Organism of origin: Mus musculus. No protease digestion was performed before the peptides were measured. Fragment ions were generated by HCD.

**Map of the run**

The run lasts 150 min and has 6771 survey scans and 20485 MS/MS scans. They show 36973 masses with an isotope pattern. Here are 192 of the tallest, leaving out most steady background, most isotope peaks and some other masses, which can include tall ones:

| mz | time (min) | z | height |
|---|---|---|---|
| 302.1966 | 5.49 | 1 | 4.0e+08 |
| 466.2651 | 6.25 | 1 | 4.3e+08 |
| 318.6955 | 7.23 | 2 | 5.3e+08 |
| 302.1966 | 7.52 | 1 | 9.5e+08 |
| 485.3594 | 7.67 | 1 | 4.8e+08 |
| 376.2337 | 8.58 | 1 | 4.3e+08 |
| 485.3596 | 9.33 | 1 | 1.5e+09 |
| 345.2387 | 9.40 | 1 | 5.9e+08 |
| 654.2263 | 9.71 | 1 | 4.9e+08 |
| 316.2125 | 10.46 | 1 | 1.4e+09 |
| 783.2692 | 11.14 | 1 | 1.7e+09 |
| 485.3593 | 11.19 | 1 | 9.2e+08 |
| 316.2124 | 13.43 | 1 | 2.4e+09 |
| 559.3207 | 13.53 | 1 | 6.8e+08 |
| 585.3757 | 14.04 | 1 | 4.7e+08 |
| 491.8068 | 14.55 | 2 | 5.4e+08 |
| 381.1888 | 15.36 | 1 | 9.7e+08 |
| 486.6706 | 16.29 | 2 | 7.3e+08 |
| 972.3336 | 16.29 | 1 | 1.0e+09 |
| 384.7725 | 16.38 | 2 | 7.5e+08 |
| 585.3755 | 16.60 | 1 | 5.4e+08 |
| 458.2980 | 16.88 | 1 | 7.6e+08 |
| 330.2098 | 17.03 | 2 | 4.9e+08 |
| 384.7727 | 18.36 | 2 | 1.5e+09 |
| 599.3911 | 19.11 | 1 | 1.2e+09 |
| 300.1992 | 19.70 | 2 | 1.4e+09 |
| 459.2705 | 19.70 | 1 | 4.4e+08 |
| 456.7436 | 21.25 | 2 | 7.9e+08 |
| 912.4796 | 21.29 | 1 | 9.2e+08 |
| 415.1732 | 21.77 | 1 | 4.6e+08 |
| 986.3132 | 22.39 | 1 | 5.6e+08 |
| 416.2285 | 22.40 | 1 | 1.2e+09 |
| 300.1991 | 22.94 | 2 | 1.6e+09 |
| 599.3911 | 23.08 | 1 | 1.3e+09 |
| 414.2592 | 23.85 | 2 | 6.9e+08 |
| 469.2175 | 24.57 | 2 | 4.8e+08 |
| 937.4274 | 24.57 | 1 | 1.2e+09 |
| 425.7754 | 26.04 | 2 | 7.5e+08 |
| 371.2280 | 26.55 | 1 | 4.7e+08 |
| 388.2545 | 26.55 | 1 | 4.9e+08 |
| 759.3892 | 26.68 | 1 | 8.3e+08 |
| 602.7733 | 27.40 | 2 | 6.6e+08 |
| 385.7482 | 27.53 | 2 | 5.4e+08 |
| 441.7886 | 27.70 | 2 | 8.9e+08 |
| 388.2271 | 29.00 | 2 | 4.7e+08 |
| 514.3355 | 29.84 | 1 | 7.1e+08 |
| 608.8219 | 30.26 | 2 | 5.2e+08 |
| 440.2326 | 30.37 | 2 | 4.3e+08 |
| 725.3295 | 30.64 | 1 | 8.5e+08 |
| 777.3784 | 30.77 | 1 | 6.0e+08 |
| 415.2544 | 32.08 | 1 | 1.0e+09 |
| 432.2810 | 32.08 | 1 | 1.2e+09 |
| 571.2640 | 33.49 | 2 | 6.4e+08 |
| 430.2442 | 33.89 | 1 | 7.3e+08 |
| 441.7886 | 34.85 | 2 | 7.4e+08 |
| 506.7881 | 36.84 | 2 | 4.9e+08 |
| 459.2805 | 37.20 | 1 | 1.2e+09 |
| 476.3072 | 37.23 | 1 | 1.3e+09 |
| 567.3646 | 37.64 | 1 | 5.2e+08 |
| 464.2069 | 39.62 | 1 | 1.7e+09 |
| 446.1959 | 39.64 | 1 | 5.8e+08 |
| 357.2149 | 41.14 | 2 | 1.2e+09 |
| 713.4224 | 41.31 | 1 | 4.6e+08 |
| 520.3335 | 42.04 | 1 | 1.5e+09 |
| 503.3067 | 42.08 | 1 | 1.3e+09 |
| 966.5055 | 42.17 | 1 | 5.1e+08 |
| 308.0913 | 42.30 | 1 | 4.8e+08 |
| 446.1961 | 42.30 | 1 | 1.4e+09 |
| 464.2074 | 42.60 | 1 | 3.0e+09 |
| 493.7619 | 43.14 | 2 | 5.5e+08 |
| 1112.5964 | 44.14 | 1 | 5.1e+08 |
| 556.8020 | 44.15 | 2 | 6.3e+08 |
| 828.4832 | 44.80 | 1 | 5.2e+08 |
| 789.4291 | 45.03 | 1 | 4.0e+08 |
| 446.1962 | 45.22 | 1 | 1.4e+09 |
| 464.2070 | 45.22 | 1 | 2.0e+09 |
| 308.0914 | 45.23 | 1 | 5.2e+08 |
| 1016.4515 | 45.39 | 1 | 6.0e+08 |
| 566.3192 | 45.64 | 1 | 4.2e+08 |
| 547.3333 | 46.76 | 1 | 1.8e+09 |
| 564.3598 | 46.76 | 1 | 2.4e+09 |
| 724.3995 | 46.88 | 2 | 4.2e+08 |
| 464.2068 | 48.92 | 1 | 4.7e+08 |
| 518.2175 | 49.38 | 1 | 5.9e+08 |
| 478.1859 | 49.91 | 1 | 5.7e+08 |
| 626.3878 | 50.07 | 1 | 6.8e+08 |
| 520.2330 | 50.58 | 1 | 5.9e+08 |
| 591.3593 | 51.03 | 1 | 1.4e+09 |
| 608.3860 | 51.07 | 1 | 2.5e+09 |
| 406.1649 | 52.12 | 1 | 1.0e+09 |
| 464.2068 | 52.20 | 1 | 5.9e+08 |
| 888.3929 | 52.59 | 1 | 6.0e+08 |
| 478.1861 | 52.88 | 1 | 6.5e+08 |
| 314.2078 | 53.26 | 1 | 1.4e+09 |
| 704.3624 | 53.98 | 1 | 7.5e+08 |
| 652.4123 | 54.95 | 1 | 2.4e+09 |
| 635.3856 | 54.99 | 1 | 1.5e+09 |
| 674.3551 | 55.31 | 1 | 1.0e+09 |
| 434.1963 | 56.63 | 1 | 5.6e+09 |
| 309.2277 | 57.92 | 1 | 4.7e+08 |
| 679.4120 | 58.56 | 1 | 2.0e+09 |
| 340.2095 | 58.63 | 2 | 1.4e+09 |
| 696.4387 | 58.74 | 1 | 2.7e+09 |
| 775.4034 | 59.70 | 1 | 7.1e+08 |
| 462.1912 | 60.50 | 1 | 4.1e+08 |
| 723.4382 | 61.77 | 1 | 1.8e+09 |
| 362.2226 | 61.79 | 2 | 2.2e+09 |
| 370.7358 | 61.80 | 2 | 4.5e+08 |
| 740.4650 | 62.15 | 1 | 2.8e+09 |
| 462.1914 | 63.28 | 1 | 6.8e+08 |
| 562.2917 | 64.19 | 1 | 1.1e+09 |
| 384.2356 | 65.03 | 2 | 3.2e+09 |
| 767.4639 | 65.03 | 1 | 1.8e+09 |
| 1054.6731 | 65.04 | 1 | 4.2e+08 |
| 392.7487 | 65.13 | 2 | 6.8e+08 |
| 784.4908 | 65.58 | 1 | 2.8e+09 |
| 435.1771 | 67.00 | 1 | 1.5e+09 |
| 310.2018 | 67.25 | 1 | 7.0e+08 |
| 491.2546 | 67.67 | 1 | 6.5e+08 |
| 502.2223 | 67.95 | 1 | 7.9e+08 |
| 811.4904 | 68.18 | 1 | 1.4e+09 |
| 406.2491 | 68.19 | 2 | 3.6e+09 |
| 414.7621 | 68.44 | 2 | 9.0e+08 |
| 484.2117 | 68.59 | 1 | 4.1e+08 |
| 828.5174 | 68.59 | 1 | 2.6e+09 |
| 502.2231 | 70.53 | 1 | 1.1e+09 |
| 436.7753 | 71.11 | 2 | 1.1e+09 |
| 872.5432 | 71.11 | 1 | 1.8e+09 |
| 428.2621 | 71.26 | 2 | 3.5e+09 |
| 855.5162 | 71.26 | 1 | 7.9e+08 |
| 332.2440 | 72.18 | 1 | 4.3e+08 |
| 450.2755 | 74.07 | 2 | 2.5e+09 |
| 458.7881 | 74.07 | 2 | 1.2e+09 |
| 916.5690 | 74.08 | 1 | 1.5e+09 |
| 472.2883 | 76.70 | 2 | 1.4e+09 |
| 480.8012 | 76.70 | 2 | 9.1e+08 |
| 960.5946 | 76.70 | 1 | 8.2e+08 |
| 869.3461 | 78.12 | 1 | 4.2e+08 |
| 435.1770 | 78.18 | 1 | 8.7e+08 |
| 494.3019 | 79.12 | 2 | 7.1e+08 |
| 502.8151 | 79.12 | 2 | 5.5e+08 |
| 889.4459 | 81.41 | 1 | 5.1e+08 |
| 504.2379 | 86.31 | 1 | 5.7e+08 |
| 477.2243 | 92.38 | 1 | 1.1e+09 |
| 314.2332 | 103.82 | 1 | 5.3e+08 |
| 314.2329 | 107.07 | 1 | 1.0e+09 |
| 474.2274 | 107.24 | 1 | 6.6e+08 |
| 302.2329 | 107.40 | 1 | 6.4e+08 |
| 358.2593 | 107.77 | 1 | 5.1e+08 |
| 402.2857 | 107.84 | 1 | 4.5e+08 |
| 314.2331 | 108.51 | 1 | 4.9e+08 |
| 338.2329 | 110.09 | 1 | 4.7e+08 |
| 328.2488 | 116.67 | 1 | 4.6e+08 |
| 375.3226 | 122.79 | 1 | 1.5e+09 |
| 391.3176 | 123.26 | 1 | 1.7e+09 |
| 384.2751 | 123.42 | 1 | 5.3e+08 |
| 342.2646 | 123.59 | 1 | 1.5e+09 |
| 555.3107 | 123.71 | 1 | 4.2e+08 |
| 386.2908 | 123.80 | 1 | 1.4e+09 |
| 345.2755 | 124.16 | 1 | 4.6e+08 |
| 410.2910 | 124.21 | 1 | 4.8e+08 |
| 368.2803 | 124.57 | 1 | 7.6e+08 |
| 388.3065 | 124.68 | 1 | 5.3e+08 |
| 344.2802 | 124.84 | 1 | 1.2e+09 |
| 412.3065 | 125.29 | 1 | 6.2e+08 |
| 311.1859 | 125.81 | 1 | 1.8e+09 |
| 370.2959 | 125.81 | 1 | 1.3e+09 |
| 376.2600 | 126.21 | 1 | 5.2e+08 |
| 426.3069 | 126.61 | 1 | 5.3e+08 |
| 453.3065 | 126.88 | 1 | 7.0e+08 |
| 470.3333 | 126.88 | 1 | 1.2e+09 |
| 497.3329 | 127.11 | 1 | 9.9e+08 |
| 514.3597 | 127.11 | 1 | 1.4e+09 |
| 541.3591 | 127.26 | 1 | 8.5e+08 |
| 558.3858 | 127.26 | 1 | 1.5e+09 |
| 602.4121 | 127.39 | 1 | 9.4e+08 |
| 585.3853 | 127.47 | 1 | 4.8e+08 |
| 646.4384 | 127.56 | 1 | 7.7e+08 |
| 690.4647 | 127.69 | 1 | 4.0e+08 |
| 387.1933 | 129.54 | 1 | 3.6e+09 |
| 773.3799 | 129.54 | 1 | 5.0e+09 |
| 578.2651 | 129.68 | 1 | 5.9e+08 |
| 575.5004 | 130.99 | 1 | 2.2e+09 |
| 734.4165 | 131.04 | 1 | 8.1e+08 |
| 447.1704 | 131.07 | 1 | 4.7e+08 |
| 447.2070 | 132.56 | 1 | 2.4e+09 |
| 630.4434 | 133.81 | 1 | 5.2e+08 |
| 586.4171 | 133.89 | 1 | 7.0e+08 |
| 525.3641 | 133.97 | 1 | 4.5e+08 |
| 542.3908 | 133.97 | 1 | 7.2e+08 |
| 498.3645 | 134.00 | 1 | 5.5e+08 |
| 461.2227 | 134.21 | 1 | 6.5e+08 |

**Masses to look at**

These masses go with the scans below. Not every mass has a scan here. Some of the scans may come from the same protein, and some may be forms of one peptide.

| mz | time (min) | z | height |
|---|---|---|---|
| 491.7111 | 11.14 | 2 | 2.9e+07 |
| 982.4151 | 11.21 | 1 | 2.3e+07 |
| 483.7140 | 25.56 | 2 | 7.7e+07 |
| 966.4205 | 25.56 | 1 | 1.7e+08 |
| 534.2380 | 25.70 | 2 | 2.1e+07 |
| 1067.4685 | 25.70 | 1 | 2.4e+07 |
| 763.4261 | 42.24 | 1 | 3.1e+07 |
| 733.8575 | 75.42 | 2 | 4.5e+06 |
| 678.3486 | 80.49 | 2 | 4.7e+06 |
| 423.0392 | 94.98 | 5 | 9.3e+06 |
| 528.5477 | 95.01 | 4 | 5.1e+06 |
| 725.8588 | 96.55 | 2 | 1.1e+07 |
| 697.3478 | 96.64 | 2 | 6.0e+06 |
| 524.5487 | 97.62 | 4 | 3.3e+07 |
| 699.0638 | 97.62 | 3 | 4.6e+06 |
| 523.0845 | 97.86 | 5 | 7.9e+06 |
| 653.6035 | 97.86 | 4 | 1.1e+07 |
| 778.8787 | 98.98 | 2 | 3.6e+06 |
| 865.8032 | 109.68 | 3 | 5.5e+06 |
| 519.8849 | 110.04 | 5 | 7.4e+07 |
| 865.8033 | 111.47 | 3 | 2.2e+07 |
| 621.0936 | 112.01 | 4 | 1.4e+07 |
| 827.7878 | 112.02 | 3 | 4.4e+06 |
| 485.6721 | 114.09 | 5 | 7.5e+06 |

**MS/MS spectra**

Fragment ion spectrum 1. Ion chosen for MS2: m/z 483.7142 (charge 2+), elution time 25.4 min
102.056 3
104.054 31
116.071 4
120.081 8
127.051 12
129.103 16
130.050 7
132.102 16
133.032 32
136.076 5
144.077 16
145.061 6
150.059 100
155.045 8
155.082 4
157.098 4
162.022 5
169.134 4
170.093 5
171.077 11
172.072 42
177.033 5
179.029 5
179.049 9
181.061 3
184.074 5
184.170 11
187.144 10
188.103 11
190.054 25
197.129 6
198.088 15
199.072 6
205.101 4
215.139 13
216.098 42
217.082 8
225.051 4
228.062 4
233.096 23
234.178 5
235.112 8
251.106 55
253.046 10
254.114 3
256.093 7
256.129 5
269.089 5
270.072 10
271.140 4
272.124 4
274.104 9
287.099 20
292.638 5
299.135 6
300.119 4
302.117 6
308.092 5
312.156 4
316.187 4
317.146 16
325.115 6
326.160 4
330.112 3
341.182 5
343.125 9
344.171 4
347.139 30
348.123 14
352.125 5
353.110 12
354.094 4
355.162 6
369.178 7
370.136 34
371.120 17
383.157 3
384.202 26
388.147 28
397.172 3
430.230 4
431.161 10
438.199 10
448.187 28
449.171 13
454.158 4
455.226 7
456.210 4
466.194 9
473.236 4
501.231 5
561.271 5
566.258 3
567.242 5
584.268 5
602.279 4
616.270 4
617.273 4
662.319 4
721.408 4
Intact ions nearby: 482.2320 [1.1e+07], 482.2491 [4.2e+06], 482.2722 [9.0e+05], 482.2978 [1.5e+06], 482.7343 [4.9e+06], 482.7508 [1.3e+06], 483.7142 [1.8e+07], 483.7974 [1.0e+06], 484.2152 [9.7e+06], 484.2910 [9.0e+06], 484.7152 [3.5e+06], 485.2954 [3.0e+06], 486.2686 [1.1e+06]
Interpreted peaks: y1 +M = 150.059, y2 +T = 251.106, y4 +TN = 466.194, b2 +NG = 172.072, b3 +D = 287.099, b4 +T = 388.147, b5 +I = 501.231, b6 +T = 602.279, y2-H2O = 233.096, y3-H2O = 347.139, y3-NH3 = 348.123, y4-H2O = 448.187, y4-NH3 = 449.171, y5-H2O = 561.271, y6-H2O = 662.319, b2-NH3 = 155.045, b3-H2O = 269.089, b3-NH3 = 270.072, b4-H2O = 370.136, b4-NH3 = 371.120, b6-H2O = 584.268, a2 = 144.077, a5 = 473.236, internal-TI-CO = 187.144, internal-TN-CO = 188.103, internal-TI-H2O = 197.129, internal-TN-H2O = 198.088, internal-DT-H2O = 199.072, internal-TI = 215.139, internal-TN = 216.098, internal-DT = 217.082, internal-GDT-H2O = 256.093, internal-GDT = 274.104, internal-TNT-H2O = 299.135, internal-TIT = 316.187, internal-TNT = 317.146, internal-TITN = 430.230, imm(M) = 104.054
Possible identities:
  NGDTITNTM (prob. 99%)
Protein: Fatty acid-binding protein, liver (Fabp1, P12710)

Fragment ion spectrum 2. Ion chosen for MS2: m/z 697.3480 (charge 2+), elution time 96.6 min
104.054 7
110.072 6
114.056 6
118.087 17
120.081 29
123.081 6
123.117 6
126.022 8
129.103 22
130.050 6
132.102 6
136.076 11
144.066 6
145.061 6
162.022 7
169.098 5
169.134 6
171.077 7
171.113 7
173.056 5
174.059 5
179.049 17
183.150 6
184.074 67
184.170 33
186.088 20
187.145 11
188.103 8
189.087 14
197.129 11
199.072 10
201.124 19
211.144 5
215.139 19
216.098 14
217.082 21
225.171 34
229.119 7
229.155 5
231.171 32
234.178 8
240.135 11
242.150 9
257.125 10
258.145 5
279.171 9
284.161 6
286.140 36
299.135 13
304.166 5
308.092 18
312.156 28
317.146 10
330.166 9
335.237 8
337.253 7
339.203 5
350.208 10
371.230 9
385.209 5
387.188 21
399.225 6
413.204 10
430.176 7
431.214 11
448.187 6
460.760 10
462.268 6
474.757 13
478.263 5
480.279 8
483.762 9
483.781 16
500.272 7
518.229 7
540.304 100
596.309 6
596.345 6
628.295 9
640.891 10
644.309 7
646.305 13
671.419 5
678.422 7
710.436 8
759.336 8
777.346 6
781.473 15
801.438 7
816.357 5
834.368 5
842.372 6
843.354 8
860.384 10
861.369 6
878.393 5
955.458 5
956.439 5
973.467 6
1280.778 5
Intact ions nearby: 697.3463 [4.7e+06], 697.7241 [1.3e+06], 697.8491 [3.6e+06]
Interpreted peaks: y1 +V = 118.087, y2 +I = 231.171, b2 +DT = 217.082, b3 +I = 330.166, b4 +T = 431.214, b6 +NT = 646.305, b7 +M = 777.346, b8 +T = 878.393, y4-H2O = 385.209, b2-H2O = 199.072, b3-H2O = 312.156, b4-H2O = 413.204, b6-H2O = 628.295, b7-H2O = 759.336, b8-H2O = 860.384, b8-NH3 = 861.369, b9-H2O = 973.467, a2 = 189.087, imm(M) = 104.054
Possible identities:
  DTITNTMTLGDIV (prob. 99%)
Protein: Fatty acid-binding protein, liver (Fabp1, P12710)

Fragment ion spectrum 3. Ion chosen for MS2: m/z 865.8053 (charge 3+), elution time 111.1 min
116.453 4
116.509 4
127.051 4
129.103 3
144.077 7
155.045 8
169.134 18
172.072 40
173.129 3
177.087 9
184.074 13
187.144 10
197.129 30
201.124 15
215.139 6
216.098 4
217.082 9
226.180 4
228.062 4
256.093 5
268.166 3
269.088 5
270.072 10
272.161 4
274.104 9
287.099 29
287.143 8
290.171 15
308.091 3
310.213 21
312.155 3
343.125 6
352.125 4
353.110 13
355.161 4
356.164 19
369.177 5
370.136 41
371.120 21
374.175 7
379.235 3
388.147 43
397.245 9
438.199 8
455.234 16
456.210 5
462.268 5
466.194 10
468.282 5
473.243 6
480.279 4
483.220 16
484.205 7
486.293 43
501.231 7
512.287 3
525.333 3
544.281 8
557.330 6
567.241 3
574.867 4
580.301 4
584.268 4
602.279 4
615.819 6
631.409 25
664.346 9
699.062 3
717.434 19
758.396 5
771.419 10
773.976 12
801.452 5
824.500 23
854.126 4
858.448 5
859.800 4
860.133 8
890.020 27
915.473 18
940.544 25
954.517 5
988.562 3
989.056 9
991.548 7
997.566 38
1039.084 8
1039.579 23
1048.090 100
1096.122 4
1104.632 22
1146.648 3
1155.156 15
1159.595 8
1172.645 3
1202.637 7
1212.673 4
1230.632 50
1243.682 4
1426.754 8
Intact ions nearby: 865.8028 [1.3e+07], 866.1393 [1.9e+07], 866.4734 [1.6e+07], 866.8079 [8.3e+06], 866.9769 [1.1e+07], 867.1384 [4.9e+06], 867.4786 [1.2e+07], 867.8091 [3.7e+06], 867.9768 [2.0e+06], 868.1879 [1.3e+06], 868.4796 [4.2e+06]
Against scan 1, the neutral mass is about 1628.98 Da heavier. Recurring here: scan 1's b2, b3, b4, b5 and b6.
Interpreted peaks: y8 2+ = 525.333, y9 2+ +V = 574.867, y10 2+ +I = 631.409, y12 2+ +GD = 717.434, y13 2+ +L = 773.976, y14 2+ +T = 824.500, y15 2+ +M = 890.020, y16 2+ +T = 940.544, y17 2+ +N = 997.566, y18 2+ +T = 1048.090, y19 2+ +I = 1104.632, y20 2+ +T = 1155.156, y21 2+ +D = 1212.673, b2 +NG = 172.072, b3 +D = 287.099, b4 +T = 388.147, b5 +I = 501.231, b6 +T = 602.279, y17-H2O 2+ = 988.562, y17-NH3 2+ = 989.056, y18-H2O 2+ = 1039.084, y18-NH3 2+ = 1039.579, y19-NH3 2+ = 1096.122, y20-NH3 2+ = 1146.648, b2-NH3 = 155.045, b3-H2O = 269.088, b3-NH3 = 270.072, b4-H2O = 370.136, b4-NH3 = 371.120, b5-H2O = 483.220, b5-NH3 = 484.205, b6-H2O = 584.268, a2 = 144.077, precursor-H2O 3+ = 859.800, precursor-NH3 3+ = 860.133, internal-TI-CO = 187.144, internal-TI-H2O = 197.129, internal-TI = 215.139, internal-TN = 216.098, internal-DT = 217.082, internal-GDT-H2O = 256.093, internal-TLG = 272.161, internal-GDT = 274.104
Possible identities:
  NGDTITNTMTLGDIVYKRVSKRI (prob. 99%)
Protein: Fatty acid-binding protein, liver (Fabp1, P12710)

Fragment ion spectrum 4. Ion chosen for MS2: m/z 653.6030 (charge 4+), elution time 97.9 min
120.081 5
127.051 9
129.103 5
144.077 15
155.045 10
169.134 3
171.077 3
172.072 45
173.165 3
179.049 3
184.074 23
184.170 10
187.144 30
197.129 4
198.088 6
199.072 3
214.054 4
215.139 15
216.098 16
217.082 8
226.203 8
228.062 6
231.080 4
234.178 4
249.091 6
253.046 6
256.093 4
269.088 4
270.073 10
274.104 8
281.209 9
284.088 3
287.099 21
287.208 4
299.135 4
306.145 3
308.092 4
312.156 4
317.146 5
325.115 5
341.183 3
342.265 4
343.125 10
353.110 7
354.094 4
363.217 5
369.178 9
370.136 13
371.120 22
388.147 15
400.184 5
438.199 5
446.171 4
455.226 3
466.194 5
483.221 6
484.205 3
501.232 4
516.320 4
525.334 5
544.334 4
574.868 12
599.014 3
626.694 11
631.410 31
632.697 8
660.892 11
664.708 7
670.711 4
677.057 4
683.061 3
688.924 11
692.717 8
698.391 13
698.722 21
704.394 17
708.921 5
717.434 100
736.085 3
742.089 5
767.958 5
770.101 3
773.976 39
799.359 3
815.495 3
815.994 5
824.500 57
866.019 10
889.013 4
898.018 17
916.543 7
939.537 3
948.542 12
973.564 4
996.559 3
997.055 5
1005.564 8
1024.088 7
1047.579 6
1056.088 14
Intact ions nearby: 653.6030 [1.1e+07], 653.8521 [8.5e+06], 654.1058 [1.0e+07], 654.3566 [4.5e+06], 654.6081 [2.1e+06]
Against scan 3, the neutral mass is about 15.99 Da heavier. Recurring here: that scan's b4, b5, y8 2+, y9 2+, y10 2+, y12 2+, y13 2+ and y14 2+. Moved by the same mass, divided by the ion's charge: scan 3's y15 2+ to 898.018, y16 2+ to 948.542, y17 2+ to 1005.564, y18 2+ to 1056.088.
Interpreted peaks: y8 2+ = 525.334, y9 2+ +V = 574.868, y10 2+ +I = 631.410, y11 2+ +D = 688.924, y12 2+ +G = 717.434, y13 2+ +L = 773.976, y13 3+ = 516.320, y14 2+ +T = 824.500, y15 2+ +M(ox) = 898.018, y15 3+ = 599.014, y16 2+ +T = 948.542, y16 3+ = 632.697, y17 2+ +N = 1005.564, y17 3+ = 670.711, y18 2+ +T = 1056.088, y18 3+ = 704.394, y19 3+ +I = 742.089, b2 +NG = 172.072, b3 +D = 287.099, b4 +T = 388.147, b5 +I = 501.232, y12-NH3 2+ = 708.921, y14-H2O 2+ = 815.495, y14-NH3 2+ = 815.994, y15-CH4SO 2+ = 866.019, y15-H2O 2+ = 889.013, y16-CH4SO 2+ = 916.543, y16-H2O 2+ = 939.537, y17-CH4SO 2+ = 973.564, y17-H2O 2+ = 996.559, y17-NH3 2+ = 997.055, y18-CH4SO 2+ = 1024.088, y18-NH3 2+ = 1047.579, b2-NH3 = 155.045, b3-H2O = 269.088, b3-NH3 = 270.073, b4-H2O = 370.136, b4-NH3 = 371.120, b5-H2O = 483.221, b5-NH3 = 484.205, b8-H2O = 799.359, a2 = 144.077, internal-TI-CO = 187.144, internal-TI-H2O = 197.129, internal-TN-H2O = 198.088, internal-DT-H2O = 199.072, internal-TI = 215.139, internal-TN = 216.098, internal-DT = 217.082, internal-TM(ox)-H2O = 231.080, internal-TM(ox) = 249.091, internal-GDT-H2O = 256.093, internal-GDT = 274.104, internal-TNT-H2O = 299.135, internal-TNT = 317.146
Possible identities:
  NGDTITNTM(ox)TLGDIVYKRVSKRI (prob. 99%)
Protein: Fatty acid-binding protein, liver (Fabp1, P12710)

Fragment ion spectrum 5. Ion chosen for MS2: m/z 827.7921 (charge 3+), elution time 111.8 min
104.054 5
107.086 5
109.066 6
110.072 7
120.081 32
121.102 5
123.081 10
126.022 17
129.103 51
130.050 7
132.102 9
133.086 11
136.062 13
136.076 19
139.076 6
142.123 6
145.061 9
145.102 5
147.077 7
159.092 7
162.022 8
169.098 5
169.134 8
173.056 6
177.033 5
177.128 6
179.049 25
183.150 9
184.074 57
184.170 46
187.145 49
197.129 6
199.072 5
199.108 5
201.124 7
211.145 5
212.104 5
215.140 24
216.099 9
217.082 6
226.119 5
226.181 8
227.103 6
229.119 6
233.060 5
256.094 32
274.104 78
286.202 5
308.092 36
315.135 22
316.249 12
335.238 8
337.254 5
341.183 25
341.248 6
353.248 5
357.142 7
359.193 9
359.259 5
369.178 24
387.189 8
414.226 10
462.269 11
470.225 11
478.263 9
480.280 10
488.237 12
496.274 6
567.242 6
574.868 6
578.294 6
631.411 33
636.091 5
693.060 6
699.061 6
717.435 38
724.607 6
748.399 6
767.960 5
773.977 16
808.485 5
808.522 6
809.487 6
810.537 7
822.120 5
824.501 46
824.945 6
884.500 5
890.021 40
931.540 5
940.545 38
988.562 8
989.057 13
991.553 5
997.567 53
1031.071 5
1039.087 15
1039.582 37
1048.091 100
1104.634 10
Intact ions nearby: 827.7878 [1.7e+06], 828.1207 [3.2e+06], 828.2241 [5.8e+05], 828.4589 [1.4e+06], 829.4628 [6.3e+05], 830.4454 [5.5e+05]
Against scan 3, the neutral mass is about 114.04 Da lighter. The peaks in common include scan 3's y12 2+, y13 2+, y14 2+, y15 2+, y16 2+, y17 2+, y18 2+ and y19 2+. Shifted by that mass: that scan's b3 to 173.056 (b2 here), b4 to 274.104 (b3 here), b5 to 387.189 (b4 here), b6 to 488.237 (b5 here).
Interpreted peaks: y1 +I = 132.102, y9 2+ = 574.868, y10 2+ +I = 631.411, y12 2+ +GD = 717.435, y13 2+ +L = 773.977, y14 2+ +T = 824.501, y15 2+ +M = 890.021, y16 2+ +T = 940.545, y17 2+ +N = 997.567, y18 2+ +T = 1048.091, y19 2+ +I = 1104.634, b2 +GD = 173.056, b3 +T = 274.104, b4 +I = 387.189, b5 +T = 488.237, y16-H2O 2+ = 931.540, y17-H2O 2+ = 988.562, y17-NH3 2+ = 989.057, y18-H2O 2+ = 1039.087, y18-NH3 2+ = 1039.582, b3-H2O = 256.094, b4-H2O = 369.178, b5-H2O = 470.225, a2 = 145.061, a4 = 359.193, precursor-NH3 3+ = 822.120, internal-TI-CO = 187.145, internal-TI-H2O = 197.129, internal-DT-H2O = 199.072, internal-DI-CO = 201.124, internal-TI = 215.140, internal-TN = 216.099, internal-DT = 217.082, internal-DI = 229.119, imm(M) = 104.054, imm(Y) = 136.076
Possible identities:
  GDTITNTMTLGDIVYKRVSKRI (prob. 99%)
Protein: Fatty acid-binding protein, liver (Fabp1, P12710)

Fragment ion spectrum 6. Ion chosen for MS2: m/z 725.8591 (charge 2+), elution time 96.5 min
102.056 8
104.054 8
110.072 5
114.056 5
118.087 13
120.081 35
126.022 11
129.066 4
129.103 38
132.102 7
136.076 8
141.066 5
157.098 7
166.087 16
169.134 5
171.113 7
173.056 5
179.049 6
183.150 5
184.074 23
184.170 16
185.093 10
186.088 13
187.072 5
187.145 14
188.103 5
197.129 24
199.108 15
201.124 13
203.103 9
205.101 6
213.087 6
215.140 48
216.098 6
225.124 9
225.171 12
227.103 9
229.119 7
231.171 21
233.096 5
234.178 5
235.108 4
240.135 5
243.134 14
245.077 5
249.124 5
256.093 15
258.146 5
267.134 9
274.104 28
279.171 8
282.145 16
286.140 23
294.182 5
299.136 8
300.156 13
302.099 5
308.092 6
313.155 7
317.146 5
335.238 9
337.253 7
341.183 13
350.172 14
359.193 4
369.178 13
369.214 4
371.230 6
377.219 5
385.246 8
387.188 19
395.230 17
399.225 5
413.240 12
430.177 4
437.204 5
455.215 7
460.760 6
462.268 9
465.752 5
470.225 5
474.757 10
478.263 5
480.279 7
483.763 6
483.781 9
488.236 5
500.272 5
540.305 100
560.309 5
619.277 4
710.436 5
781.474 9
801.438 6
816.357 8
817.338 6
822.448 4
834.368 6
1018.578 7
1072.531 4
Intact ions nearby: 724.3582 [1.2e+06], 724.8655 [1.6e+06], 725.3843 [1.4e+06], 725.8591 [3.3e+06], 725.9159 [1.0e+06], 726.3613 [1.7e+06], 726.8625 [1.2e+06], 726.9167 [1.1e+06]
Relative to scan 2, the neutral mass is about 57.02 Da heavier. The peaks in common include that scan's y1 and y2. Shifted by that mass: scan 2's b2 to 274.104 (b3 here), b3 to 387.188 (b4 here), b4 to 488.236 (b5 here), b7 to 834.368 (b8 here).
Interpreted peaks: y1 +V = 118.087, y2 +I = 231.171, b2 +GD = 173.056, b3 +T = 274.104, b4 +I = 387.188, b5 +T = 488.236, b8 +NTM = 834.368, b3-H2O = 256.093, b4-H2O = 369.178, b5-H2O = 470.225, b8-H2O = 816.357, b8-NH3 = 817.338, a4 = 359.193, imm(M) = 104.054
Possible identities:
  GDTITNTMTLGDIV (prob. 90%)
Protein: Fatty acid-binding protein, liver (Fabp1, P12710)

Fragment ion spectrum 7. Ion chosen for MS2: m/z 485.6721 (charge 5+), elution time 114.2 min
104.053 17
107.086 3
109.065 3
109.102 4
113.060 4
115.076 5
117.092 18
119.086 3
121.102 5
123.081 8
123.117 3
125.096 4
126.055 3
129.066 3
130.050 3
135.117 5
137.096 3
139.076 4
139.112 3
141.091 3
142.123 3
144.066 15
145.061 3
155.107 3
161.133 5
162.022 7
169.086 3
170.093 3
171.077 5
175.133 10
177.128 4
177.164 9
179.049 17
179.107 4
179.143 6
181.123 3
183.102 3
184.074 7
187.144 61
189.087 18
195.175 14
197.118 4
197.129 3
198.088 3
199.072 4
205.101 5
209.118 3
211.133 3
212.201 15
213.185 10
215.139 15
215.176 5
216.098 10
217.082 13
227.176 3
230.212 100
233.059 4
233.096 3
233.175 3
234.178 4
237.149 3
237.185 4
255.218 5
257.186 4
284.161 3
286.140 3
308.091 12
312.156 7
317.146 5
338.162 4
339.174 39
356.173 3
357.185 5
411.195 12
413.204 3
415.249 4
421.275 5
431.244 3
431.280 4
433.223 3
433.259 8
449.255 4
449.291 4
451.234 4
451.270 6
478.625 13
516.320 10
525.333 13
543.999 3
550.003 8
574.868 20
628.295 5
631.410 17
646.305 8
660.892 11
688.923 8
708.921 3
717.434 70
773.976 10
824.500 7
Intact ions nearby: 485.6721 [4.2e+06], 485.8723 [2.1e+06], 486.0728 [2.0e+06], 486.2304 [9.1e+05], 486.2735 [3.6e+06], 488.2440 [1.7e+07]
Relative to scan 5, this peptide measures about 57.03 Da lighter. Recurring here: that scan's y9 2+, y10 2+, y12 2+, y13 2+ and y14 2+.
Interpreted peaks: y8 2+ = 525.333, y9 2+ +V = 574.868, y10 2+ +I = 631.410, y10 3+ = 421.275, y11 2+ +D = 688.923, y12 2+ +G = 717.434, y12 3+ = 478.625, y13 2+ +L = 773.976, y13 3+ = 516.320, y14 2+ +T = 824.500, y14 3+ = 550.003, b2 +DT = 217.082, b6 = 646.305, y12-NH3 2+ = 708.921, b2-H2O = 199.072, b3-H2O = 312.156, b4-H2O = 413.204, b6-H2O = 628.295, a2 = 189.087, internal-LGD = 286.140, internal-TNT = 317.146, imm(M) = 104.053
Possible identities:
  DTITNTMTLGDIVYKRVSKRI (prob. 90%)
Protein: Fatty acid-binding protein, liver (Fabp1, P12710)

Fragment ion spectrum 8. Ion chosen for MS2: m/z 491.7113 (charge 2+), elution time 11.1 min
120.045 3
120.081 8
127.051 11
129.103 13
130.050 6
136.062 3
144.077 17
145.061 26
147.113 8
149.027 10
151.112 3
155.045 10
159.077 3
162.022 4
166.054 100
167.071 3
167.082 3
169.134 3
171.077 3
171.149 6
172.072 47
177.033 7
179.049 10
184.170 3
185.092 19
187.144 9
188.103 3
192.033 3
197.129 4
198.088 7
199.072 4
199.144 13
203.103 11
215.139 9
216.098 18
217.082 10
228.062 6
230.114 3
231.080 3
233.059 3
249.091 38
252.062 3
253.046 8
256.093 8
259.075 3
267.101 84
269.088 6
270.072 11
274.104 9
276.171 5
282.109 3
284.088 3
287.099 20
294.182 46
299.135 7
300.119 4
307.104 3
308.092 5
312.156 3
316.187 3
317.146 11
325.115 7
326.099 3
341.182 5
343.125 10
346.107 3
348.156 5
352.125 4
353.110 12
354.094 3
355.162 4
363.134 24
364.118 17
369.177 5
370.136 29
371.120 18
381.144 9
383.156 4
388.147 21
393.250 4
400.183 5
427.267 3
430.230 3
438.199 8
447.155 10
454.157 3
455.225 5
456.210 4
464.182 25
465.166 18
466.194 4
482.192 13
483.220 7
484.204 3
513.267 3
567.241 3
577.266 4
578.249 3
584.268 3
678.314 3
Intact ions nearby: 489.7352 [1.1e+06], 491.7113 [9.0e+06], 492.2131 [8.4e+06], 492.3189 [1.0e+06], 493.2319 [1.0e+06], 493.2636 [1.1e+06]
Relative to scan 1, the neutral mass is about 15.99 Da heavier. Shared peaks include scan 1's b2, b3 and b4. Shifted by that mass: scan 1's y1 to 166.054, y2 to 267.101, y4 to 482.192.
Interpreted peaks: y1 +M(ox) = 166.054, y2 +T = 267.101, y3 +N = 381.144, y4 +T = 482.192, b2 +NG = 172.072, b3 +D = 287.099, b4 +T = 388.147, y2-CH4SO = 203.103, y2-H2O = 249.091, y3-CH4SO = 317.146, y3-H2O = 363.134, y3-NH3 = 364.118, y4-H2O = 464.182, y4-NH3 = 465.166, y5-H2O = 577.266, y5-NH3 = 578.249, y6-H2O = 678.314, b2-NH3 = 155.045, b3-H2O = 269.088, b3-NH3 = 270.072, b4-H2O = 370.136, b4-NH3 = 371.120, b5-H2O = 483.220, b5-NH3 = 484.204, b6-H2O = 584.268, a2 = 144.077, internal-TI-CO = 187.144, internal-TN-CO = 188.103, internal-TI-H2O = 197.129, internal-TN-H2O = 198.088, internal-DT-H2O = 199.072, internal-TI = 215.139, internal-TN = 216.098, internal-DT = 217.082, internal-GDT-H2O = 256.093, internal-GDT = 274.104, internal-TIT = 316.187, internal-TITN = 430.230
Possible identities:
  NGDTITNTM(ox) (prob. 99%)
Protein: Fatty acid-binding protein, liver (Fabp1, P12710)

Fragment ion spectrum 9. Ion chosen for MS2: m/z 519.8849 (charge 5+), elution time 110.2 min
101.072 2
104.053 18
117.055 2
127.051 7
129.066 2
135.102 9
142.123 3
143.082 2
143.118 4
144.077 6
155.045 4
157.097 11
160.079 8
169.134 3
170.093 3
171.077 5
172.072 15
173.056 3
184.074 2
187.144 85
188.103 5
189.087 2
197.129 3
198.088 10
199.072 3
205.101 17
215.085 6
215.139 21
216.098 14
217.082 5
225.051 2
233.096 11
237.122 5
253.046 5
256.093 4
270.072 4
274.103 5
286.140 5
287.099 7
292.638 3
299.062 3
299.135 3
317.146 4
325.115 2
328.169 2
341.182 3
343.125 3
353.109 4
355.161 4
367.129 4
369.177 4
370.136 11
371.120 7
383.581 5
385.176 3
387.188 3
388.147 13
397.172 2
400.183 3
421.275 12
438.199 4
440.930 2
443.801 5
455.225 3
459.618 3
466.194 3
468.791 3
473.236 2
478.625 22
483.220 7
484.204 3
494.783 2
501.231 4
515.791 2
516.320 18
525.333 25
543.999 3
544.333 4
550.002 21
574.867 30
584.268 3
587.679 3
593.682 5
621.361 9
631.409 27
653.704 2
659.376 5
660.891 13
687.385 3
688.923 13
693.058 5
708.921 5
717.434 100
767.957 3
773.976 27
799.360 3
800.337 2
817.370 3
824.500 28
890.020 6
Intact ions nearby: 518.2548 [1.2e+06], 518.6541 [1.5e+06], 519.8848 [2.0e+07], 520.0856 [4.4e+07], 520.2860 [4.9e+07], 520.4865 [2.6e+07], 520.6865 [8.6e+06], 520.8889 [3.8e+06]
Same neutral mass as scan 3, in a different charge state. Shared peaks include that scan's b5, y8 2+, y9 2+, y10 2+, y12 2+, y13 2+, y14 2+ and y15 2+.
Interpreted peaks: y7 2+ = 443.801, y8 2+ +Y = 525.333, y9 2+ +V = 574.867, y9 3+ = 383.581, y10 2+ +I = 631.409, y10 3+ = 421.275, y11 2+ +D = 688.923, y11 3+ = 459.618, y12 2+ +G = 717.434, y12 3+ = 478.625, y13 2+ +L = 773.976, y13 3+ = 516.320, y14 2+ +T = 824.500, y14 3+ = 550.002, y15 2+ +M = 890.020, y15 3+ = 593.682, b2 +NG = 172.072, b3 +D = 287.099, b4 +T = 388.147, b5 +I = 501.231, b8 +TNT = 817.370, y12-NH3 2+ = 708.921, b2-NH3 = 155.045, b3-NH3 = 270.072, b4-H2O = 370.136, b4-NH3 = 371.120, b5-H2O = 483.220, b5-NH3 = 484.204, b6-H2O = 584.268, b8-H2O = 799.360, b8-NH3 = 800.337, a2 = 144.077, a5 = 473.236, internal-GD = 173.056, internal-TI-CO = 187.144, internal-TN-CO = 188.103, internal-DT-CO = 189.087, internal-TI-H2O = 197.129, internal-TN-H2O = 198.088, internal-DT-H2O = 199.072, internal-TM-CO = 205.101, internal-TM-H2O = 215.085, internal-TI = 215.139, internal-TN = 216.098, internal-DT = 217.082, internal-TM = 233.096, internal-GDT-H2O = 256.093, internal-GDT = 274.103, internal-LGD = 286.140, internal-TNT-H2O = 299.135, internal-TNT = 317.146, internal-GDTI = 387.188, imm(M) = 104.053
Possible identities:
  NGDTITNTMTLGDIVYKRVSKRI (prob. 99%)
Protein: Fatty acid-binding protein, liver (Fabp1, P12710)

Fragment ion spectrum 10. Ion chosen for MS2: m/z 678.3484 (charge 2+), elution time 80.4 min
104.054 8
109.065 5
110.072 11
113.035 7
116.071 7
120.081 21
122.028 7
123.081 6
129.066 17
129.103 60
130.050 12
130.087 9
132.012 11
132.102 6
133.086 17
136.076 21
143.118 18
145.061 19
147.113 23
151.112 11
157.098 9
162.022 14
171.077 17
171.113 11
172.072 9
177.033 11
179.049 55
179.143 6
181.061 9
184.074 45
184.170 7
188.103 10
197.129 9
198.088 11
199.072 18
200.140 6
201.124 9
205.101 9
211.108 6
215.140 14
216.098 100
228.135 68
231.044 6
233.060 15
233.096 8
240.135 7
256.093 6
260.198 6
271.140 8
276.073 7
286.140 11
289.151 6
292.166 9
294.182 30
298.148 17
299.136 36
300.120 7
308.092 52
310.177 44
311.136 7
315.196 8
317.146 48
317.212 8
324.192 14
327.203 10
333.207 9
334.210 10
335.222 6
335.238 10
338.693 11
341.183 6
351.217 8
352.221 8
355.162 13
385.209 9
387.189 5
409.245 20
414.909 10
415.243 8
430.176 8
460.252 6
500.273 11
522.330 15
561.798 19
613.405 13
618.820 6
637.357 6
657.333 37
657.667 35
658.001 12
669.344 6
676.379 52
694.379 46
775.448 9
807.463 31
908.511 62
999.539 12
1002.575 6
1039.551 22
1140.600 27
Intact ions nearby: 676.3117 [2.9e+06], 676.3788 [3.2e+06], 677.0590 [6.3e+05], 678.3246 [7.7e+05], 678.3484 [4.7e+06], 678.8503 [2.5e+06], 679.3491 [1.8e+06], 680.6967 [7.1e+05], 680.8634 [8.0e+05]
Interpreted peaks: y1 +K = 147.113, y2 +Y = 310.177, y3 +V = 409.245, y4 +I = 522.330, y5 +D = 637.357, y6 +G = 694.379, y7 +L = 807.463, y8 +T = 908.511, y9 +M = 1039.551, y10 +T = 1140.600, b2 +TN = 216.098, b3 +T = 317.146, y1-H2O = 129.103, y1-NH3 = 130.087, y2-H2O = 292.166, y10-H2O 2+ = 561.798, y11-H2O 2+ = 618.820, b2-H2O = 198.088, b2-NH3 = 199.072, b3-H2O = 299.136, b3-NH3 = 300.120, b4-H2O = 430.176, a2 = 188.103, a3 = 289.151, precursor-H2O 2+ = 669.344, internal-LGD = 286.140, internal-GDIV = 385.209, internal-TLGD = 387.189, imm(M) = 104.054, imm(Y) = 136.076
Possible identities:
  TNTMTLGDIVYK (prob. 99%)
Protein: Fatty acid-binding protein, liver (Fabp1, P12710)

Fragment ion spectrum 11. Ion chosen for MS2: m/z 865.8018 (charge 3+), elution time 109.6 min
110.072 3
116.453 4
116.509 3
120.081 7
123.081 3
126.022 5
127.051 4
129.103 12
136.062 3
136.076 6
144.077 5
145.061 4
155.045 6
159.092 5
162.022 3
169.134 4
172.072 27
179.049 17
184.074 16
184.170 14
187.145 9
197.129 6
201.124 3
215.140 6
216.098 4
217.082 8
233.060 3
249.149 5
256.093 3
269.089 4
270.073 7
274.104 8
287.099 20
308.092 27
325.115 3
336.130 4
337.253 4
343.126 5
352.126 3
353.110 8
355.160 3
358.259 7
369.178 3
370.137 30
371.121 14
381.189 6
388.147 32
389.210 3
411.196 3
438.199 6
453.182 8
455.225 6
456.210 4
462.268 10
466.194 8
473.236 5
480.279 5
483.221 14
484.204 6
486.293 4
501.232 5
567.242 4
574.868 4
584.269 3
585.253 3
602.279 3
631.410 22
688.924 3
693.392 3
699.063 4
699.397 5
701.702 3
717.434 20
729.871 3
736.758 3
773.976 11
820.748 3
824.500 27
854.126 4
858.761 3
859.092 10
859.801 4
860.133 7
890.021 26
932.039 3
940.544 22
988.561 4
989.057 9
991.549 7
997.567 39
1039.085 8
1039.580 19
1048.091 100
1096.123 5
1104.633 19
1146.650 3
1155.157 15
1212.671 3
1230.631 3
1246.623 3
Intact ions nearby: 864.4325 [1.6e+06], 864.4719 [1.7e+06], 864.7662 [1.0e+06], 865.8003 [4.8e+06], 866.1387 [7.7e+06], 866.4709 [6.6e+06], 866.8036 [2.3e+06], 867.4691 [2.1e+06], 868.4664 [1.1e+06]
Same neutral mass as scan 9, in a different charge state. The peaks in common include scan 9's b5, y9 2+, y10 2+, y11 2+, y12 2+, y13 2+, y14 2+ and y15 2+.
Interpreted peaks: y9 2+ = 574.868, y10 2+ +I = 631.410, y11 2+ +D = 688.924, y12 2+ +G = 717.434, y13 2+ +L = 773.976, y14 2+ +T = 824.500, y15 2+ +M = 890.021, y16 2+ +T = 940.544, y17 2+ +N = 997.567, y18 2+ +T = 1048.091, y19 2+ +I = 1104.633, y20 2+ +T = 1155.157, y21 2+ +D = 1212.671, b2 +NG = 172.072, b3 +D = 287.099, b4 +T = 388.147, b5 +I = 501.232, b6 +T = 602.279, y16-NH3 2+ = 932.039, y17-H2O 2+ = 988.561, y17-NH3 2+ = 989.057, y18-H2O 2+ = 1039.085, y18-NH3 2+ = 1039.580, y19-NH3 2+ = 1096.123, y20-NH3 2+ = 1146.650, b2-NH3 = 155.045, b3-H2O = 269.089, b3-NH3 = 270.073, b4-H2O = 370.137, b4-NH3 = 371.121, b5-H2O = 483.221, b5-NH3 = 484.204, b6-H2O = 584.269, b6-NH3 = 585.253, a2 = 144.077, a5 = 473.236, precursor-H2O 3+ = 859.801, precursor-NH3 3+ = 860.133, internal-TI-CO = 187.145, internal-TI-H2O = 197.129, internal-TI = 215.140, internal-TN = 216.098, internal-DT = 217.082, internal-GDT-H2O = 256.093, internal-GDT = 274.104, imm(Y) = 136.076
Possible identities:
  NGDTITNTMTLGDIVYKRVSKRI (prob. 99%)
Protein: Fatty acid-binding protein, liver (Fabp1, P12710)

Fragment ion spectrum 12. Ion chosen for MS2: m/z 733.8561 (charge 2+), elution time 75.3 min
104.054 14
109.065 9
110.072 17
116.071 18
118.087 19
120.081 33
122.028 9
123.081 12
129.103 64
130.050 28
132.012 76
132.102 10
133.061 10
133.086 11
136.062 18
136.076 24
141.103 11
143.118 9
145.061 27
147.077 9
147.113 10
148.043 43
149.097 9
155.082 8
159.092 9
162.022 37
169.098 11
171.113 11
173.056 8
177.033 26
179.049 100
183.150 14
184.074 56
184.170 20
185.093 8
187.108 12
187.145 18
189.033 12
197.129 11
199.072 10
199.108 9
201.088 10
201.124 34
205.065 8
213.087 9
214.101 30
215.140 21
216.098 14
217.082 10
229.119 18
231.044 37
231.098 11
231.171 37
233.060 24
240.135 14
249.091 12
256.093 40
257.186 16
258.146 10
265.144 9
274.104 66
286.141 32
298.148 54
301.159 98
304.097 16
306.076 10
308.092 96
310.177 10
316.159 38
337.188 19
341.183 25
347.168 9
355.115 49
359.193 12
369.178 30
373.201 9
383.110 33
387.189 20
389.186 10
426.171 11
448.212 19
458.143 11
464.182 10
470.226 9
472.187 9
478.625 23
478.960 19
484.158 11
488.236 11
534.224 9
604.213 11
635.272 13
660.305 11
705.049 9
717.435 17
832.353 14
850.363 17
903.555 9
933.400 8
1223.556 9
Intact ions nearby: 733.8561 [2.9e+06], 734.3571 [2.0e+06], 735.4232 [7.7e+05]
Compared with scan 6, the neutral mass is about 15.99 Da heavier. The peaks in common include scan 6's b2, b3, b4, b5, y1 and y2. Shifted by that mass: scan 6's b8 to 850.363.
Interpreted peaks: y1 +V = 118.087, y2 +I = 231.171, b2 +GD = 173.056, b3 +T = 274.104, b4 +I = 387.189, b5 +T = 488.236, b8 +NTM(ox) = 850.363, b3-H2O = 256.093, b4-H2O = 369.178, b5-H2O = 470.226, b8-H2O = 832.353, b9-H2O = 933.400, a2 = 145.061, a4 = 359.193, imm(M) = 104.054
Possible identities:
  GDTITNTM(ox)TLGDIV (prob. 99%)
Protein: Fatty acid-binding protein, liver (Fabp1, P12710)

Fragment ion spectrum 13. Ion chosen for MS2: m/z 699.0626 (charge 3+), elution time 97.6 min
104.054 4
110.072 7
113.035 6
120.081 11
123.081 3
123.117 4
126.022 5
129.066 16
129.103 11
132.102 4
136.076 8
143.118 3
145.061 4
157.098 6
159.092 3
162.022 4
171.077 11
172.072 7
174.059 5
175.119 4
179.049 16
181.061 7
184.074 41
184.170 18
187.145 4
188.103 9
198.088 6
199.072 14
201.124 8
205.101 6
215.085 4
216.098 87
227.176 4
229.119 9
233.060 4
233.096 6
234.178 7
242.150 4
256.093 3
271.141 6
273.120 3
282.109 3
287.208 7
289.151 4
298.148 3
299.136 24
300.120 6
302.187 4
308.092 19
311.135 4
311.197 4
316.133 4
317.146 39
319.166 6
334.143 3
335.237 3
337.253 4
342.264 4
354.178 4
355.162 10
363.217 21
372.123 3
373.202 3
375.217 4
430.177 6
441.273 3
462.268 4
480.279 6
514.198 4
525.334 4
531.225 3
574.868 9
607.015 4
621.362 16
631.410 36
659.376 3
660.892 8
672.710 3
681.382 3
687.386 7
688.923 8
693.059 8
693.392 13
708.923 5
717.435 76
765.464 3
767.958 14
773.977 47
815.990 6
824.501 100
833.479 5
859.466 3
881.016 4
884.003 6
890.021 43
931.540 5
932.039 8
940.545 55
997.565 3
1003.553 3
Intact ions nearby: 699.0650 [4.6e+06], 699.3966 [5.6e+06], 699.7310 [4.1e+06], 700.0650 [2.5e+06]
Compared with scan 7, the neutral mass is about 329.16 Da lighter. Shared peaks include that scan's y8 2+, y9 2+, y10 2+, y11 2+, y12 2+, y13 2+ and y14 2+. Shifted by that mass: scan 7's b6 to 317.146 (b3 here).
Interpreted peaks: y1 +I = 132.102, y8 2+ = 525.334, y9 2+ +V = 574.868, y10 2+ +I = 631.410, y11 2+ +D = 688.923, y12 2+ +G = 717.435, y13 2+ +L = 773.977, y14 2+ +T = 824.501, y15 2+ +M = 890.021, y16 2+ +T = 940.545, y17 2+ +N = 997.565, b2 +TN = 216.098, b3 +T = 317.146, y12-NH3 2+ = 708.923, y13-NH3 2+ = 765.464, y14-NH3 2+ = 815.990, y15-H2O 2+ = 881.016, y16-H2O 2+ = 931.540, y16-NH3 2+ = 932.039, b2-H2O = 198.088, b2-NH3 = 199.072, b3-H2O = 299.136, b3-NH3 = 300.120, b4-H2O = 430.177, b5-H2O = 531.225, a2 = 188.103, a3 = 289.151, precursor-H2O 3+ = 693.059, precursor-NH3 3+ = 693.392, internal-DI-CO = 201.124, internal-TM-CO = 205.101, internal-TM-H2O = 215.085, internal-DI = 229.119, internal-TM = 233.096, internal-TMT-H2O = 316.133, internal-TMT = 334.143, imm(M) = 104.054, imm(Y) = 136.076
Possible identities:
  TNTMTLGDIVYKRVSKRI (prob. 99%)
Protein: Fatty acid-binding protein, liver (Fabp1, P12710)

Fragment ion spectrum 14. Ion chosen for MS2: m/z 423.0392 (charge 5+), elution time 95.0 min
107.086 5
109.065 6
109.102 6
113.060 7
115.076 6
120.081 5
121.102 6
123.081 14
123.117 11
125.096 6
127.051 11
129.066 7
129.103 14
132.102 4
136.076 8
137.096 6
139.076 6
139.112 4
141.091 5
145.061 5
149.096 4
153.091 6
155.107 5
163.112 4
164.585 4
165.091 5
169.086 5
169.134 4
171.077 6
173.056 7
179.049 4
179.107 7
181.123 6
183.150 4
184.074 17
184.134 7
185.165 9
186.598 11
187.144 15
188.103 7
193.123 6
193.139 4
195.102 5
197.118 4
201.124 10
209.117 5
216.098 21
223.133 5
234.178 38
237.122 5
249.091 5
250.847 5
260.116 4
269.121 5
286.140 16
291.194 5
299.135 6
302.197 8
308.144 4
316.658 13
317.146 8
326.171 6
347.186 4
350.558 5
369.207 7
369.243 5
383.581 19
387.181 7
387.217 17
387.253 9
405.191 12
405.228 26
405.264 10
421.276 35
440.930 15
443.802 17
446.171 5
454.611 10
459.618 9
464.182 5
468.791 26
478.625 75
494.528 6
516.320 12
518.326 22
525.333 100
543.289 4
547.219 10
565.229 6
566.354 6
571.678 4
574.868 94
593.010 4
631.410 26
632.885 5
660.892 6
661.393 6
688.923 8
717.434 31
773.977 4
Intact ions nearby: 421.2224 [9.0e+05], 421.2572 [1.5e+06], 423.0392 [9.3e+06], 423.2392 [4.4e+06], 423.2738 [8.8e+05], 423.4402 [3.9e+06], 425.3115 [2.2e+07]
Relative to scan 13, the neutral mass is about 15.99 Da heavier. The peaks in common include that scan's b3, y1, y8 2+, y9 2+, y10 2+, y11 2+, y12 2+ and y13 2+.
Interpreted peaks: y1 +I = 132.102, y7 2+ = 443.802, y8 2+ +Y = 525.333, y8 3+ = 350.558, y9 2+ +V = 574.868, y9 3+ = 383.581, y10 2+ +I = 631.410, y10 3+ = 421.276, y11 2+ +D = 688.923, y11 3+ = 459.618, y12 2+ +G = 717.434, y12 3+ = 478.625, y13 2+ +L = 773.977, y13 3+ = 516.320, b2 +TN = 216.098, b3 +T = 317.146, b4 +M(ox) = 464.182, b5 +T = 565.229, y9-NH3 2+ = 566.354, b3-H2O = 299.135, b4-H2O = 446.171, b5-H2O = 547.219, a2 = 188.103, internal-GD-CO = 145.061, internal-GD = 173.056, internal-TM(ox) = 249.091, internal-LGD = 286.140, imm(Y) = 136.076
Possible identities:
  TNTM(ox)TLGDIVYKRVSKRI (prob. 99%)
Protein: Fatty acid-binding protein, liver (Fabp1, P12710)

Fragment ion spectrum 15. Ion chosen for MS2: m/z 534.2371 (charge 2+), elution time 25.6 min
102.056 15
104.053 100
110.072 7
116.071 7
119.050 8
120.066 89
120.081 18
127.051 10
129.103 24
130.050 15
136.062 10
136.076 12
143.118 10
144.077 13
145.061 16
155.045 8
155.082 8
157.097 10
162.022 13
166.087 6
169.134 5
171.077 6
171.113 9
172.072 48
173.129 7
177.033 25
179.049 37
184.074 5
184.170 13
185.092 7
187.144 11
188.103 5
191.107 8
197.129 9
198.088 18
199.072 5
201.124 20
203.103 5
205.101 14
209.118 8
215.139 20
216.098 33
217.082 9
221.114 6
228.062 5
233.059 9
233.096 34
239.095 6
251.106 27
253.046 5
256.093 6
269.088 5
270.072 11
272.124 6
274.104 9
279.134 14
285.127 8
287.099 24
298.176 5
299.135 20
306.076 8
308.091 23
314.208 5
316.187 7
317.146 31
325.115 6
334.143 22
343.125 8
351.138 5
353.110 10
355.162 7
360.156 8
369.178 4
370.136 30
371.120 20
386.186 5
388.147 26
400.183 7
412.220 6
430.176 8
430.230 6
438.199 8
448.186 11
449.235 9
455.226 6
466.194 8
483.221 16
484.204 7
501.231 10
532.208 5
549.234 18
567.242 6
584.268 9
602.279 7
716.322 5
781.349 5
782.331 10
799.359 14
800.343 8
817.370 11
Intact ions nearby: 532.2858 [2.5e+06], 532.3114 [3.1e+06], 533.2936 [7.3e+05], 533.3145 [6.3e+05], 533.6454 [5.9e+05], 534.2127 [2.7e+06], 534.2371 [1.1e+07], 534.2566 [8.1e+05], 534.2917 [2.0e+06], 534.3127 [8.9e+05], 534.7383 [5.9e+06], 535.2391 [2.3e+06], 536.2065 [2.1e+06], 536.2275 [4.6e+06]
Against scan 1, this peptide measures about 101.05 Da heavier. The peaks in common include that scan's b2, b3, b4, b5 and b6. Moved by the same mass: scan 1's y1 to 251.106 (y2 here), y4 to 567.242 (y5 here).
Interpreted peaks: y1 +T = 120.066, y2 +M = 251.106, y4 +NT = 466.194, y5 +T = 567.242, b2 +NG = 172.072, b3 +D = 287.099, b4 +T = 388.147, b5 +I = 501.231, b6 +T = 602.279, b7 +N = 716.322, b8 +T = 817.370, y1-H2O = 102.056, y2-H2O = 233.096, y3-H2O = 334.143, y4-H2O = 448.186, y5-H2O = 549.234, b2-NH3 = 155.045, b3-H2O = 269.088, b3-NH3 = 270.072, b4-H2O = 370.136, b4-NH3 = 371.120, b5-H2O = 483.221, b5-NH3 = 484.204, b6-H2O = 584.268, b8-H2O = 799.359, b8-NH3 = 800.343, a2 = 144.077, internal-TI-CO = 187.144, internal-TN-CO = 188.103, internal-TI-H2O = 197.129, internal-TN-H2O = 198.088, internal-DT-H2O = 199.072, internal-TI = 215.139, internal-TN = 216.098, internal-DT = 217.082, internal-GDT-H2O = 256.093, internal-GDT = 274.104, internal-TIT-H2O = 298.176, internal-TNT-H2O = 299.135, internal-TIT = 316.187, internal-TNT = 317.146, internal-TITN = 430.230, imm(M) = 104.053
Possible identities:
  NGDTITNTMT (prob. 99%)
Protein: Fatty acid-binding protein, liver (Fabp1, P12710)

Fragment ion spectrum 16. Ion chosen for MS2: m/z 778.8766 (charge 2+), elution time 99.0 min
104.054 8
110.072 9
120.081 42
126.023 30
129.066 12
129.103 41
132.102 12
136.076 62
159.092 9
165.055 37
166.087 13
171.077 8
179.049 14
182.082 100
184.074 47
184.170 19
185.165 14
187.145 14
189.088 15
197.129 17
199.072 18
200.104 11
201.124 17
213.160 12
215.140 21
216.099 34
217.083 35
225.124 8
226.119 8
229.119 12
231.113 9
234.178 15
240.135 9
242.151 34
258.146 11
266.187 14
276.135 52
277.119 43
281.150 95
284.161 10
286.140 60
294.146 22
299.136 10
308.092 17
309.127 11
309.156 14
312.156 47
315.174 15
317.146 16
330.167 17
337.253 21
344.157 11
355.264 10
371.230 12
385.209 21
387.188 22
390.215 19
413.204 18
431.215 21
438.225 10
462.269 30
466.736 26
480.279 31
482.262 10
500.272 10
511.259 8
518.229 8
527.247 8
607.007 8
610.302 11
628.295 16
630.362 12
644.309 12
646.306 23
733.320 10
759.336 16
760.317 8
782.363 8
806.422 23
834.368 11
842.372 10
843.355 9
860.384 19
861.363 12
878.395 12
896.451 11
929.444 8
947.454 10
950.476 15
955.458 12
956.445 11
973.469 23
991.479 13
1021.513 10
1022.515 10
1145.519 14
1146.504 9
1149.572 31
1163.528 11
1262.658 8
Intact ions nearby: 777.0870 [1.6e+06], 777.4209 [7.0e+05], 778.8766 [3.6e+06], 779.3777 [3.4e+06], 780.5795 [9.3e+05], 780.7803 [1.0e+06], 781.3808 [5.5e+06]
Relative to scan 2, the neutral mass is about 163.06 Da heavier. Recurring here: that scan's b2, b3, b4, b6 and b8. Shifted by that mass: that scan's y1 to 281.150 (y2 here).
Interpreted peaks: y1 +Y = 182.082, y2 +V = 281.150, b2 +DT = 217.083, b3 +I = 330.167, b4 +T = 431.215, b6 +NT = 646.306, b8 +MT = 878.395, b9 +L = 991.479, b11 +GD = 1163.528, b2-H2O = 199.072, b3-H2O = 312.156, b4-H2O = 413.204, b5-H2O = 527.247, b6-H2O = 628.295, b7-H2O = 759.336, b7-NH3 = 760.317, b8-H2O = 860.384, b8-NH3 = 861.363, b9-H2O = 973.469, b11-H2O = 1145.519, b11-NH3 = 1146.504, a2 = 189.088, internal-LGD = 286.140, internal-TNT-H2O = 299.136, internal-TNT = 317.146, internal-GDIV = 385.209, internal-TLGD = 387.188, imm(M) = 104.054, imm(Y) = 136.076
Possible identities:
  DTITNTMTLGDIVY (prob. 99%)
Protein: Fatty acid-binding protein, liver (Fabp1, P12710)

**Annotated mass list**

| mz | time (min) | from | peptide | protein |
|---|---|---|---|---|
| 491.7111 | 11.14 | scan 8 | NGDTITNTM(ox) | Fabp1 |
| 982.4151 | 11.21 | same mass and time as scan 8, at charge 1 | NGDTITNTM(ox) | Fabp1 |
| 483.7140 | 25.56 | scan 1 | NGDTITNTM | Fabp1 |
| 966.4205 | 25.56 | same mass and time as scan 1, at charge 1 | NGDTITNTM | Fabp1 |
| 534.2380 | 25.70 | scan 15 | NGDTITNTMT | Fabp1 |
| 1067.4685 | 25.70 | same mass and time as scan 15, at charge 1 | NGDTITNTMT | Fabp1 |
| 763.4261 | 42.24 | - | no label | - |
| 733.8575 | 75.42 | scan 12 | GDTITNTM(ox)TLGDIV | Fabp1 |
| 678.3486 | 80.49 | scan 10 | TNTMTLGDIVYK | Fabp1 |
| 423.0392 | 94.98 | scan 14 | TNTM(ox)TLGDIVYKRVSKRI | Fabp1 |
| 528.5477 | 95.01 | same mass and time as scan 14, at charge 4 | TNTM(ox)TLGDIVYKRVSKRI | Fabp1 |
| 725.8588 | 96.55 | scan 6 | GDTITNTMTLGDIV | Fabp1 |
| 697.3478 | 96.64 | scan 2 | DTITNTMTLGDIV | Fabp1 |
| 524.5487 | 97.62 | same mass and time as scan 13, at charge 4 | TNTMTLGDIVYKRVSKRI | Fabp1 |
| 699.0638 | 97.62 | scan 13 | TNTMTLGDIVYKRVSKRI | Fabp1 |
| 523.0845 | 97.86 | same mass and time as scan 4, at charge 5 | NGDTITNTM(ox)TLGDIVYKRVSKRI | Fabp1 |
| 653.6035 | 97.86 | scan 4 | NGDTITNTM(ox)TLGDIVYKRVSKRI | Fabp1 |
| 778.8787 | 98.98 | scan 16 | DTITNTMTLGDIVY | Fabp1 |
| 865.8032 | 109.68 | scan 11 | NGDTITNTMTLGDIVYKRVSKRI | Fabp1 |
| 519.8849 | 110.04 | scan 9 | NGDTITNTMTLGDIVYKRVSKRI | Fabp1 |
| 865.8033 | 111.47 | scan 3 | NGDTITNTMTLGDIVYKRVSKRI | Fabp1 |
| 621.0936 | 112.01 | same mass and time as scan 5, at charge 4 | GDTITNTMTLGDIVYKRVSKRI | Fabp1 |
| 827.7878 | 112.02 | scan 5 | GDTITNTMTLGDIVYKRVSKRI | Fabp1 |
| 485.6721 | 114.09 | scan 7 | DTITNTMTLGDIVYKRVSKRI | Fabp1 |

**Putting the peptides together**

- Scans 1, 2, 3, 4, 5, 6, 7, 8, 9, 10, 11, 12, 13, 14, 15 and 16: 10 peptides of Fatty acid-binding protein, liver (Fabp1, P12710). These scans cover residues 105-127 of its 127 residues.